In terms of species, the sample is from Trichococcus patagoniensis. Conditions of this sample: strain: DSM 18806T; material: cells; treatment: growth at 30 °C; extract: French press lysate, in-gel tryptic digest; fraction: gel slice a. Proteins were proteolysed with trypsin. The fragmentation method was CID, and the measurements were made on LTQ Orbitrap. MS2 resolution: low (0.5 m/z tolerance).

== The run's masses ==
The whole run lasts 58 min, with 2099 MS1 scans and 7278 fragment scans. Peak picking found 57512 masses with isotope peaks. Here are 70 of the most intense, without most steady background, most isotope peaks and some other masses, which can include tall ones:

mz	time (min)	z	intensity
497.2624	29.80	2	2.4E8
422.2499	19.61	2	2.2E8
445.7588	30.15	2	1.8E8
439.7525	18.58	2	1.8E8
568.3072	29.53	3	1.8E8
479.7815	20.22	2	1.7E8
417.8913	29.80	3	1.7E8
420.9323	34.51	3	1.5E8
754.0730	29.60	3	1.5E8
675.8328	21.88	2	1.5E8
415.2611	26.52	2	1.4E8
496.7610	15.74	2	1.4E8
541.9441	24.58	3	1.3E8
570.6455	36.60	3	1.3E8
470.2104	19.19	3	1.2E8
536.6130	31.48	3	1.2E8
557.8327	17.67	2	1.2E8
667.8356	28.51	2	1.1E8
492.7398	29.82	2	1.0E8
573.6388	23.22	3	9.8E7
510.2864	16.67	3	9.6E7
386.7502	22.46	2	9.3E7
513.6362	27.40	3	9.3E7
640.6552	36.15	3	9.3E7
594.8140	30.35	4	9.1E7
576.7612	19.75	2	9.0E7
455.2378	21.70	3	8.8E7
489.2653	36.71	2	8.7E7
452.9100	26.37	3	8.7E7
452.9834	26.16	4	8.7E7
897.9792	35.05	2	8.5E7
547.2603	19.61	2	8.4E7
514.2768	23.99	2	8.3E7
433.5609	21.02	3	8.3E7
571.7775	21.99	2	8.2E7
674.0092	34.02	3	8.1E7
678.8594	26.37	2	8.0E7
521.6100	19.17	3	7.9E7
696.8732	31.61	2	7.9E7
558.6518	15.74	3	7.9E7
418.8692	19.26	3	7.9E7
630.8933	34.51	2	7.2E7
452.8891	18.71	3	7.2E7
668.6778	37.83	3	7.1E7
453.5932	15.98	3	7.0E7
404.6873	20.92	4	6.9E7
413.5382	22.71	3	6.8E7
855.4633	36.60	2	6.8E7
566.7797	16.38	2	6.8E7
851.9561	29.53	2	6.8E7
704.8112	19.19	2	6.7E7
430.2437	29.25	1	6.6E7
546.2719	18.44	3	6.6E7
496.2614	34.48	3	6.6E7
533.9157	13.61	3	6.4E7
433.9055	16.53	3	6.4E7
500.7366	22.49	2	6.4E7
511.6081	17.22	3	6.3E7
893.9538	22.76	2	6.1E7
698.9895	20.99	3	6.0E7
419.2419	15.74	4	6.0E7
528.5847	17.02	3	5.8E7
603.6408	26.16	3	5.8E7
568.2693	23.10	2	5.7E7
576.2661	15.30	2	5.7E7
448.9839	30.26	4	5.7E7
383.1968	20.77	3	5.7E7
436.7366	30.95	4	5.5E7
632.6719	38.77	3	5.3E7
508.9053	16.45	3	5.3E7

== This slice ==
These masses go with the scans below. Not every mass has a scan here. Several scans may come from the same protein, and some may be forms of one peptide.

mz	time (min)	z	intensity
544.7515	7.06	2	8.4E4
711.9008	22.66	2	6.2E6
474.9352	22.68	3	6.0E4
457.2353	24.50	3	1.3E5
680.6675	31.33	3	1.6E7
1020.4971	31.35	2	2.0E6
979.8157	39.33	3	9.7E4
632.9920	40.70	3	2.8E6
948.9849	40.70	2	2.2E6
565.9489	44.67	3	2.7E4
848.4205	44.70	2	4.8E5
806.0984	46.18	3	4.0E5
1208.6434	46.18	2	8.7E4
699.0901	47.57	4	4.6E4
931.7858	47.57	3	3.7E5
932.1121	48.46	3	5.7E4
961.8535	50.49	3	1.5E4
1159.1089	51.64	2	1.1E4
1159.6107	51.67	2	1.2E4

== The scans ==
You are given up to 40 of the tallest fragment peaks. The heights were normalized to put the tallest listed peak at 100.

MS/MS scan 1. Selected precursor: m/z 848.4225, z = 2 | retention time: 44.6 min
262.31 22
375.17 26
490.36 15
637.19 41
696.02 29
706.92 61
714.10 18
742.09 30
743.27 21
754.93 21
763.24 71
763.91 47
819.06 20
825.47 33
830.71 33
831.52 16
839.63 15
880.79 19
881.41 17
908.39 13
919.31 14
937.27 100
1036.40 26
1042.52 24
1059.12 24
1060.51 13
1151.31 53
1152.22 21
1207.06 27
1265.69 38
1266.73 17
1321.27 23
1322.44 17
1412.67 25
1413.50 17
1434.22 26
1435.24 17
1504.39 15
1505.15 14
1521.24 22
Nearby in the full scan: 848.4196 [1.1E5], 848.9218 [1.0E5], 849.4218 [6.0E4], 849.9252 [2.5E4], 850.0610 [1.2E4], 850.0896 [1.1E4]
Fragment annotation: 262.31 [y2]; 375.17 [y3]; 490.36 [y4]; 637.19 [y5]; 937.27 [y8]; 1036.40 [y9]; 1151.31 [y10]; 1265.69 [y11]; 1412.67 [y12]; 706.92 [y12²⁺]; 763.24 [y13²⁺]; 1321.27 [b12]; 919.31 [y8-H2O]; 839.63 [prec-H2O²⁺]; 1152.22 [y10+i]; 1266.73 [y11+i]; 1322.44 [b12+i]; 1413.50 [y12+i]
Sequence: GIIFNS[+27.9949]VGNEFDLSR, 90%
From: Peptide/nickel transport system substrate-binding protein/oligopeptide transport system substrate-binding protein (C8U37_10839, A0A2T5IKX0)

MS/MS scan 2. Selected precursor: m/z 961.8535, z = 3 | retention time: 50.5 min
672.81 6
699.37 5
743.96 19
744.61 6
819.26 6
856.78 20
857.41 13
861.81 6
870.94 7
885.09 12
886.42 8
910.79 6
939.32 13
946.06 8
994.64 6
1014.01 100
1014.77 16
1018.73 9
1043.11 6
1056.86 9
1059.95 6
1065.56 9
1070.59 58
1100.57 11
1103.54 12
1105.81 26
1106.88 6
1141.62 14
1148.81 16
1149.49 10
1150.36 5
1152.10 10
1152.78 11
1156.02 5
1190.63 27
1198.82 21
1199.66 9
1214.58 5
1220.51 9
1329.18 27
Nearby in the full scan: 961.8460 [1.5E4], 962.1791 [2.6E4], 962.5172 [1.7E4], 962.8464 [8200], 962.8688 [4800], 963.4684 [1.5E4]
Fragment annotation: 1014.01 [y17²⁺]; 1070.59 [y18²⁺]; 1329.18 [y23²⁺]; 857.41 [b8]; 1065.56 [y9-H2O]
Sequence: LIMEDAAIIPLYQEAETQLRNPNLK, 90%
From: Peptide/nickel transport system substrate-binding protein/oligopeptide transport system substrate-binding protein (C8U37_10839, A0A2T5IKX0)

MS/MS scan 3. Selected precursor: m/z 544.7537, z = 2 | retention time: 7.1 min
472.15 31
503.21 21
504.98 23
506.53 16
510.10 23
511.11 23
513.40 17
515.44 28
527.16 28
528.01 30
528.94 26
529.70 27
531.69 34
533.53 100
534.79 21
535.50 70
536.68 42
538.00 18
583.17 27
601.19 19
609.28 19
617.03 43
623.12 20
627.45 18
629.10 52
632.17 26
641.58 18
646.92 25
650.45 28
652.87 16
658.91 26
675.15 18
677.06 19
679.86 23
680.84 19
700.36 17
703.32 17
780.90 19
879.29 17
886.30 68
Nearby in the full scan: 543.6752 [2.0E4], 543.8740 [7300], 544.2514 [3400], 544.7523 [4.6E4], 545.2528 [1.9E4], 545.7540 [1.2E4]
Fragment annotation: 472.15 [y4]; 700.36 [y6]; 886.30 [y8]; 503.21 [b5]; 617.03 [b6]; 535.50 [prec-H2O²⁺]
Sequence: TTDANNPEAR, 90%
From: Peptide/nickel transport system substrate-binding protein/oligopeptide transport system substrate-binding protein (C8U37_10839, A0A2T5IKX0)

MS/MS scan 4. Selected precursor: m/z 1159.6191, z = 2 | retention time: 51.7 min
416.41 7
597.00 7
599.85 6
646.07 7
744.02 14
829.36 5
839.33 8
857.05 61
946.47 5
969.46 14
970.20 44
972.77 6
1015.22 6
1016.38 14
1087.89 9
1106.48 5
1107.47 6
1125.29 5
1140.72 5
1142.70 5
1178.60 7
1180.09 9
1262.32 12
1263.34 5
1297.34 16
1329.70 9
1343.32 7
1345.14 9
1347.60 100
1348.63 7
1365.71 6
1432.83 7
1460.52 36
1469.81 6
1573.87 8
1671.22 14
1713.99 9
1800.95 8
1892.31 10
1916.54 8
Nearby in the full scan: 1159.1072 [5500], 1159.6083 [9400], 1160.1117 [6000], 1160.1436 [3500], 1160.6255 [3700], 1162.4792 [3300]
Fragment annotation: 646.07 [y5]; 1347.60 [y11]; 1460.52 [y12]; 744.02 [b7]; 857.05 [b8]; 970.20 [b9]; 1343.32 [b12]; 1800.95 [b16]; 839.33 [b8-H2O]; 1348.63 [y11+i]
Sequence: LIMEDAAIIPLYQEAETQLR isolated at M+1, 90%
From: Peptide/nickel transport system substrate-binding protein/oligopeptide transport system substrate-binding protein (C8U37_10839, A0A2T5IKX0)

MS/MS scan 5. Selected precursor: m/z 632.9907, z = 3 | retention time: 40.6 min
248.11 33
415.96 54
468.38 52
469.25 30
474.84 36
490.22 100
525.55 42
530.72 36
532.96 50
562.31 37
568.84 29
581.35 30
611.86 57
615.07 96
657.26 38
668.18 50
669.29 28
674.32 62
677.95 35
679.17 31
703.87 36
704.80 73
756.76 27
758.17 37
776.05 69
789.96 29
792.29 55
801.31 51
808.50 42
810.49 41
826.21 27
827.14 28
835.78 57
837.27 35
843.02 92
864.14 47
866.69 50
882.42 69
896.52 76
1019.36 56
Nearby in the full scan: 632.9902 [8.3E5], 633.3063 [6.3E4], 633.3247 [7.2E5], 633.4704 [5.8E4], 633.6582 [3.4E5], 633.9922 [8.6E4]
Fragment annotation: 490.22 [y4]; 674.32 [y6]; 837.27 [y7]; 615.07 [y11²⁺]; 843.02 [y16²⁺]; 668.18 [b7]; 826.21 [b9]; 530.72 [b11²⁺]; 704.80 [b14²⁺]; 810.49 [b16-H2O²⁺]; 669.29 [b7+i]
Sequence: LVDPDAGASYAYLAETIK, 90%
From: Peptide/nickel transport system substrate-binding protein/oligopeptide transport system substrate-binding protein (C8U37_10839, A0A2T5IKX0)

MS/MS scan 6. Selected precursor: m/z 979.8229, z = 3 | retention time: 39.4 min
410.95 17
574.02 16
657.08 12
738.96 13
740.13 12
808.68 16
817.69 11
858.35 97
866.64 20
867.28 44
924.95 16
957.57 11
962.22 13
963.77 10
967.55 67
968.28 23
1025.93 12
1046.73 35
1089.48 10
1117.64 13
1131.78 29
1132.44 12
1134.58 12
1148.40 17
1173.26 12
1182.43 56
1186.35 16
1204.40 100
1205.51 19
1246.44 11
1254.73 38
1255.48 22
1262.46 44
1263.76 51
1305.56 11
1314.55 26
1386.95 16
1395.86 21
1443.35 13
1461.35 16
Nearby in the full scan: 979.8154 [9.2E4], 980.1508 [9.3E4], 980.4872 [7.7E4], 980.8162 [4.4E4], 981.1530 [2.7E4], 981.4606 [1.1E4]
Fragment annotation: 410.95 [y3]; 574.02 [y4]; 1089.48 [y9]; 1204.40 [y10]; 1461.35 [y13]; 866.64 [y16²⁺]; 657.08 [b6]; 1134.58 [b11]; 738.96 [b15²⁺]; 817.69 [b17²⁺]; 924.95 [b19²⁺]; 1046.73 [b21²⁺]; 1182.43 [b24²⁺]; 1263.76 [b25²⁺]; 1314.55 [b26²⁺]; 1395.86 [b27²⁺]; 1186.35 [y10-H2O]; 1443.35 [y13-H2O]; 808.68 [b17-H2O²⁺]; 1173.26 [b24-H2O²⁺]; 1305.56 [b26-H2O²⁺]; 1386.95 [b27-H2O²⁺]; 858.35 [b18-H2O²⁺ or y16-NH3²⁺]; 1131.78 [b23²⁺ or y22-H2O²⁺]
Sequence: INEDGKPVPAIAAEAGTVS[+27.9949]EDGLTYTYK, 40%
From: Peptide/nickel transport system substrate-binding protein/oligopeptide transport system substrate-binding protein (C8U37_10839, A0A2T5IKX0), if the peptide is right

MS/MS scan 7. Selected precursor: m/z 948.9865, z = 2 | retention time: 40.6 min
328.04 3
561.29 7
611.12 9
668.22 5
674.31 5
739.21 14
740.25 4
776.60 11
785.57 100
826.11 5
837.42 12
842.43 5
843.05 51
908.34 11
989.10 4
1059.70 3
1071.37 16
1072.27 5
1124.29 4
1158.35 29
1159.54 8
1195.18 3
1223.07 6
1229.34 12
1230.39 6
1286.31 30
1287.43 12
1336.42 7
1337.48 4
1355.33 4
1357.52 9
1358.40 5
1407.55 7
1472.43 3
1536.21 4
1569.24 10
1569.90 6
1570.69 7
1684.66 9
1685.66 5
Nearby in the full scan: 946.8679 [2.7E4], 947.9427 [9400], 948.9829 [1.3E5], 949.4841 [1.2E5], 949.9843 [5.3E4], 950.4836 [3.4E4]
The same neutral mass as scan 5, at another charge and at about the same time. Recurring here: that scan's b7, b9, y6, y7 and y16²⁺.
Fragment annotation: 561.29 [y5]; 674.31 [y6]; 837.42 [y7]; 908.34 [y8]; 1071.37 [y9]; 1158.35 [y10]; 1229.34 [y11]; 1286.31 [y12]; 1357.52 [y13]; 1472.43 [y14]; 785.57 [y15²⁺]; 1684.66 [y16]; 843.05 [y16²⁺]; 328.04 [b3]; 611.12 [b6]; 668.22 [b7]; 739.21 [b8]; 826.11 [b9]; 989.10 [b10]; 1336.42 [b13]; 1407.55 [b14]; 740.25 [b8+i]; 1072.27 [y9+i]; 1159.54 [y10+i]; 1230.39 [y11+i]; 1287.43 [y12+i]; 1337.48 [b13+i]; 1358.40 [y13+i]; 1685.66 [y16+i]
Sequence: LVDPDAGASYAYLAETIK, 99%
From: Peptide/nickel transport system substrate-binding protein/oligopeptide transport system substrate-binding protein (C8U37_10839, A0A2T5IKX0)

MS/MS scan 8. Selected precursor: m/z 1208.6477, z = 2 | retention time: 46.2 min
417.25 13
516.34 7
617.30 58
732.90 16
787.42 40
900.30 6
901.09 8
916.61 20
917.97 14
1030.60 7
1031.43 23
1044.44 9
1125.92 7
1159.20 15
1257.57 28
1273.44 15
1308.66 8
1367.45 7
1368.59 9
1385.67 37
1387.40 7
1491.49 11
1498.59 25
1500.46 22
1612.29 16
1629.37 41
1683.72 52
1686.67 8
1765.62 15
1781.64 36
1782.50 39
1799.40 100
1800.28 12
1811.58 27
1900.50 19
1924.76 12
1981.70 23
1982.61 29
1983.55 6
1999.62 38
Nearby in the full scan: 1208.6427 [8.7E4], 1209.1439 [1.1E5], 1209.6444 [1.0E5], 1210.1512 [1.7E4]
Fragment annotation: 417.25 [y3]; 516.34 [y4]; 617.30 [y5]; 787.42 [y7]; 916.61 [y8]; 1257.57 [y11]; 1385.67 [y12]; 1498.59 [y13]; 1683.72 [y15]; 1811.58 [y16]; 1924.76 [y17]; 1044.44 [y18²⁺]; 732.90 [b6]; 1031.43 [b9]; 1159.20 [b10]; 1273.44 [b11]; 1387.40 [b12]; 1500.46 [b13]; 1629.37 [b14]; 1686.67 [b15]; 1900.50 [b17]; 1999.62 [b18]; 1367.45 [y12-H2O]; 1368.59 [y12-NH3]; 900.30 [b8-H2O]; 901.09 [b8-NH3]; 1781.64 [b16-H2O]; 1981.70 [b18-H2O]; 1782.50 [b16-H2O+i]; 1982.61 [b18-H2O+i]
Sequence: ISQYIQGQIQNNLEGITVELR, 99%
From: Peptide/nickel transport system substrate-binding protein/oligopeptide transport system substrate-binding protein (C8U37_10839, A0A2T5IKX0)

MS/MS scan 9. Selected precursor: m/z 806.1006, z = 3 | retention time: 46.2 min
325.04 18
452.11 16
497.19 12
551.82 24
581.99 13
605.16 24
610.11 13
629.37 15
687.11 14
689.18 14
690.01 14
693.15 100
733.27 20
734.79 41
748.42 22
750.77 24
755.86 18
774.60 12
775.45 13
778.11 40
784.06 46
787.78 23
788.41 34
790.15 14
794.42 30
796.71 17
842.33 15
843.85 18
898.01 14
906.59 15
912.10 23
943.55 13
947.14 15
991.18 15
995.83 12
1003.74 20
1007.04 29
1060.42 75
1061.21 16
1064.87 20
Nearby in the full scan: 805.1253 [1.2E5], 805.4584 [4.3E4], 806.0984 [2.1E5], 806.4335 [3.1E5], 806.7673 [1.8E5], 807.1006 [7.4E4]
Fragment annotation: 629.37 [y11²⁺]; 693.15 [y12²⁺]; 842.33 [y15²⁺]; 906.59 [y16²⁺]; 605.16 [b5]; 733.27 [b6]; 790.15 [b7]; 750.77 [b13²⁺]; 843.85 [b15²⁺]; 1064.87 [b19²⁺]
Sequence: ISQYIQGQIQNNLEGITVELR, 90%
From: Peptide/nickel transport system substrate-binding protein/oligopeptide transport system substrate-binding protein (C8U37_10839, A0A2T5IKX0)

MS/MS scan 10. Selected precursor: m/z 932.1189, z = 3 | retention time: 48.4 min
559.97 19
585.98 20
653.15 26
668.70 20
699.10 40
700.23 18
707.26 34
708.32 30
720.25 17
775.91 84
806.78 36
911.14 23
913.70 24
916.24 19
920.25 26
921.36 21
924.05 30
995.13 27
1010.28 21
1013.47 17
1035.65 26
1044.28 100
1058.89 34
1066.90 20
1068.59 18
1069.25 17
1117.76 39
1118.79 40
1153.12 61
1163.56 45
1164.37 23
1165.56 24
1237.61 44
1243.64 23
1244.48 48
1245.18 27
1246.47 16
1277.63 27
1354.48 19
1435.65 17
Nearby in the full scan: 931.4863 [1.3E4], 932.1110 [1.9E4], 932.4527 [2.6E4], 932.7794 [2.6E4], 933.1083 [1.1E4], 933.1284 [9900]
Fragment annotation: 707.26 [y5]; 1068.59 [y8]; 775.91 [y13²⁺]; 1244.48 [b11]; 995.13 [b18²⁺]; 1165.56 [y9-NH3]; 1035.65 [b19-H2O²⁺]; 806.78 [y6 or b15²⁺]
Sequence: LRDDAVWSN[+0.9840]GEPVTANDFVFAWQR, 70%; or LRDDAVWSNGEPVTANDFVFAWQR isolated at M+1, 5%
Deamidation and a 13C precursor both add about 1 Da.
From: Peptide/nickel transport system substrate-binding protein/oligopeptide transport system substrate-binding protein (C8U37_10839, A0A2T5IKX0), if the peptide is right

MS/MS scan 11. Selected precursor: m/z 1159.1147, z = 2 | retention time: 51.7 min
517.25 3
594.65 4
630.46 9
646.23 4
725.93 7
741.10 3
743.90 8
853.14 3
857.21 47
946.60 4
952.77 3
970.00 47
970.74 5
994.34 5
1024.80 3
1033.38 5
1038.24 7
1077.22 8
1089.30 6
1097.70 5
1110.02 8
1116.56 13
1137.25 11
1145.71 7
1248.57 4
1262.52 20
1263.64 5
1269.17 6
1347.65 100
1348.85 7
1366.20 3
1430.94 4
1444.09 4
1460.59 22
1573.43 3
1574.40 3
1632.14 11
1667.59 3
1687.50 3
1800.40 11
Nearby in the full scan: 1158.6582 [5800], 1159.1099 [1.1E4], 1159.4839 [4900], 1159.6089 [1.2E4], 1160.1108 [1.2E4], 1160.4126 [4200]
Fragment annotation: 517.25 [y4]; 646.23 [y5]; 1137.25 [y9]; 1347.65 [y11]; 1460.59 [y12]; 857.21 [b8]; 1348.85 [y11+i]
Sequence: LIMEDAAIIPLYQEAETQLR, 90%
From: Peptide/nickel transport system substrate-binding protein/oligopeptide transport system substrate-binding protein (C8U37_10839, A0A2T5IKX0)

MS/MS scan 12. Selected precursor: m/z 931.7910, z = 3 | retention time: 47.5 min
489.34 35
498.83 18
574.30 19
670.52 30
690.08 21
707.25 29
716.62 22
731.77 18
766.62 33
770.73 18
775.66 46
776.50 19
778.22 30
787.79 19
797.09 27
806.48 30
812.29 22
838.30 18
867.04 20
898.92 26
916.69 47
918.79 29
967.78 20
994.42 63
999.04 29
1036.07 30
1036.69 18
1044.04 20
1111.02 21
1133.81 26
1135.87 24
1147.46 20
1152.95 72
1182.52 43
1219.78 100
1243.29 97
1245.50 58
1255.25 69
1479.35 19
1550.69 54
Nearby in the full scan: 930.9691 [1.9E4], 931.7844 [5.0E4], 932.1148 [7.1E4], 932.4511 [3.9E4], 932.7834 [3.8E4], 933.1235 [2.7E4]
Fragment annotation: 489.34 [y3]; 707.25 [y5]; 1182.52 [y9]; 1550.69 [y13]; 775.66 [y13²⁺]; 1147.46 [y20²⁺]; 1243.29 [b11]; 770.73 [b14²⁺]; 994.42 [b18²⁺]; 1044.04 [b19²⁺]; 1152.95 [b21²⁺]; 838.30 [b7-H2O]; 670.52 [b12²⁺ or b6]; 806.48 [y6 or b15²⁺]
Sequence: LRDDAVWSNGEPVTANDFVFAWQR, 90%
From: Peptide/nickel transport system substrate-binding protein/oligopeptide transport system substrate-binding protein (C8U37_10839, A0A2T5IKX0)

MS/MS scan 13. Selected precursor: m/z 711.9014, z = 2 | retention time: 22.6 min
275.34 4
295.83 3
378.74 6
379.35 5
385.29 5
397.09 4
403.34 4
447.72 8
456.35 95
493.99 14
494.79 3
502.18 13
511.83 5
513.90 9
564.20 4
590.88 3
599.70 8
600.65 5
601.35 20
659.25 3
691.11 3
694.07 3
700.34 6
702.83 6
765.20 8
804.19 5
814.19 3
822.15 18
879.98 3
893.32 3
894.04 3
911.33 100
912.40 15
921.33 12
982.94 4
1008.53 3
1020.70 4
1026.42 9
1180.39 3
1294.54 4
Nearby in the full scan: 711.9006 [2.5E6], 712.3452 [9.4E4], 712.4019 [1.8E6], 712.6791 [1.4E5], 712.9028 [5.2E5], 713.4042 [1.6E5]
Fragment annotation: 403.34 [y3]; 502.18 [y4]; 601.35 [y5]; 700.34 [y6]; 814.19 [y7]; 911.33 [y8]; 456.35 [y8²⁺]; 1026.42 [y9]; 513.90 [y9²⁺]; 564.20 [y10²⁺]; 599.70 [y11²⁺]; 397.09 [b4]; 822.15 [b8]; 921.33 [b9]; 1008.53 [y9-H2O]; 1180.39 [y11-H2O]; 1294.54 [y12-NH3]; 493.99 [b5-H2O]; 804.19 [b8-H2O]; 702.83 [prec-H2O²⁺]; 912.40 [y8+i]
Sequence: [-17.0265]-QLATDPNVVVQKK, 99%
From: Peptide/nickel transport system substrate-binding protein/oligopeptide transport system substrate-binding protein (C8U37_10839, A0A2T5IKX0)

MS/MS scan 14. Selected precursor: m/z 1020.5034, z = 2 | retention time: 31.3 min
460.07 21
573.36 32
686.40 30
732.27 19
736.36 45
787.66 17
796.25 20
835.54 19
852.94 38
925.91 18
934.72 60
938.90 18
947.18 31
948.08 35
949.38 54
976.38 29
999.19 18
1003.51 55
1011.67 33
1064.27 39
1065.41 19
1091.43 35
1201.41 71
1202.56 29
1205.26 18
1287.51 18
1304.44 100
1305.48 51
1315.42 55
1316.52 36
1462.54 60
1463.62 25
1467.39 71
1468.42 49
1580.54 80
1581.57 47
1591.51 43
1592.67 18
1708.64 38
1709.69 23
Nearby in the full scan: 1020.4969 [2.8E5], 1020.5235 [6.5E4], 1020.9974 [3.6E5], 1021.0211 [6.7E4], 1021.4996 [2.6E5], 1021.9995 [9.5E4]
Fragment annotation: 460.07 [y4]; 573.36 [y5]; 736.36 [y6]; 835.54 [y7]; 949.38 [y8]; 1064.27 [y9]; 1201.41 [y10]; 1315.42 [y11]; 1462.54 [y12]; 732.27 [y12²⁺]; 1591.51 [y13]; 796.25 [y13²⁺]; 852.94 [y14²⁺]; 934.72 [y15²⁺]; 976.38 [b8]; 1091.43 [b9]; 1205.26 [b10]; 1304.44 [b11]; 1467.39 [b12]; 1580.54 [b13]; 1708.64 [b14]; 1287.51 [b11-NH3]; 1011.67 [prec-H2O²⁺]; 1065.41 [y9+i]; 1202.56 [y10+i]; 1305.48 [b11+i]; 1316.52 [y11+i]; 1463.62 [y12+i]; 1468.42 [b12+i]; 1581.57 [b13+i]; 1592.67 [y13+i]; 1709.69 [b14+i]
Sequence: TAYIEFNHDNVYLQNAK, 99%
From: Peptide/nickel transport system substrate-binding protein/oligopeptide transport system substrate-binding protein (C8U37_10839, A0A2T5IKX0)

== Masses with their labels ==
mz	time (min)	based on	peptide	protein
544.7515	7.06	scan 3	TTDANNPEAR	Peptide/nickel transport system substrate-binding protein/oligopeptide transport system substrate-binding protein (A0A2T5IKX0)
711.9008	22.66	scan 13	[-17.0265]-QLATDPNVVVQKK	Peptide/nickel transport system substrate-binding protein/oligopeptide transport system substrate-binding protein (A0A2T5IKX0)
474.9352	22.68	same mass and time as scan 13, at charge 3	[-17.0265]-QLATDPNVVVQKK	Peptide/nickel transport system substrate-binding protein/oligopeptide transport system substrate-binding protein (A0A2T5IKX0)
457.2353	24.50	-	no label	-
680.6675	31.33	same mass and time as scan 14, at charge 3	TAYIEFNHDNVYLQNAK	Peptide/nickel transport system substrate-binding protein/oligopeptide transport system substrate-binding protein (A0A2T5IKX0)
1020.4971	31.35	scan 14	TAYIEFNHDNVYLQNAK	Peptide/nickel transport system substrate-binding protein/oligopeptide transport system substrate-binding protein (A0A2T5IKX0)
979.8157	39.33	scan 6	INEDGKPVPAIAAEAGTVS[+27.9949]EDGLTYTYK (only a guess)	Peptide/nickel transport system substrate-binding protein/oligopeptide transport system substrate-binding protein (A0A2T5IKX0), if the peptide is right
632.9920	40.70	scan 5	LVDPDAGASYAYLAETIK	Peptide/nickel transport system substrate-binding protein/oligopeptide transport system substrate-binding protein (A0A2T5IKX0)
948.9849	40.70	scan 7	LVDPDAGASYAYLAETIK	Peptide/nickel transport system substrate-binding protein/oligopeptide transport system substrate-binding protein (A0A2T5IKX0)
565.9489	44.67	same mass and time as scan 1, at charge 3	GIIFNS[+27.9949]VGNEFDLSR	Peptide/nickel transport system substrate-binding protein/oligopeptide transport system substrate-binding protein (A0A2T5IKX0)
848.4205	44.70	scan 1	GIIFNS[+27.9949]VGNEFDLSR	Peptide/nickel transport system substrate-binding protein/oligopeptide transport system substrate-binding protein (A0A2T5IKX0)
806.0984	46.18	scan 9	ISQYIQGQIQNNLEGITVELR	Peptide/nickel transport system substrate-binding protein/oligopeptide transport system substrate-binding protein (A0A2T5IKX0)
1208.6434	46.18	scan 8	ISQYIQGQIQNNLEGITVELR	Peptide/nickel transport system substrate-binding protein/oligopeptide transport system substrate-binding protein (A0A2T5IKX0)
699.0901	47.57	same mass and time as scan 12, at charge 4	LRDDAVWSNGEPVTANDFVFAWQR	Peptide/nickel transport system substrate-binding protein/oligopeptide transport system substrate-binding protein (A0A2T5IKX0)
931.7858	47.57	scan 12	LRDDAVWSNGEPVTANDFVFAWQR	Peptide/nickel transport system substrate-binding protein/oligopeptide transport system substrate-binding protein (A0A2T5IKX0)
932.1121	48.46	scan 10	LRDDAVWSN[+0.9840]GEPVTANDFVFAWQR (uncertain)	Peptide/nickel transport system substrate-binding protein/oligopeptide transport system substrate-binding protein (A0A2T5IKX0), if the peptide is right
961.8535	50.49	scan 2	LIMEDAAIIPLYQEAETQLRNPNLK	Peptide/nickel transport system substrate-binding protein/oligopeptide transport system substrate-binding protein (A0A2T5IKX0)
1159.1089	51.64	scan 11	LIMEDAAIIPLYQEAETQLR	Peptide/nickel transport system substrate-binding protein/oligopeptide transport system substrate-binding protein (A0A2T5IKX0)
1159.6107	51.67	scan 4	LIMEDAAIIPLYQEAETQLR isolated at M+1	Peptide/nickel transport system substrate-binding protein/oligopeptide transport system substrate-binding protein (A0A2T5IKX0)

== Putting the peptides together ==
- Scans 1, 2, 3, 4, 5, 7, 8, 9, 11, 12, 13 and 14: 9 peptides of Peptide/nickel transport system substrate-binding protein/oligopeptide transport system substrate-binding protein (C8U37_10839, A0A2T5IKX0). These scans cover residues 106-147, 283-295, 298-314, 404-424, 486-495 and 505-544 of its 549 residues. Scans 6 and 10 may belong here too.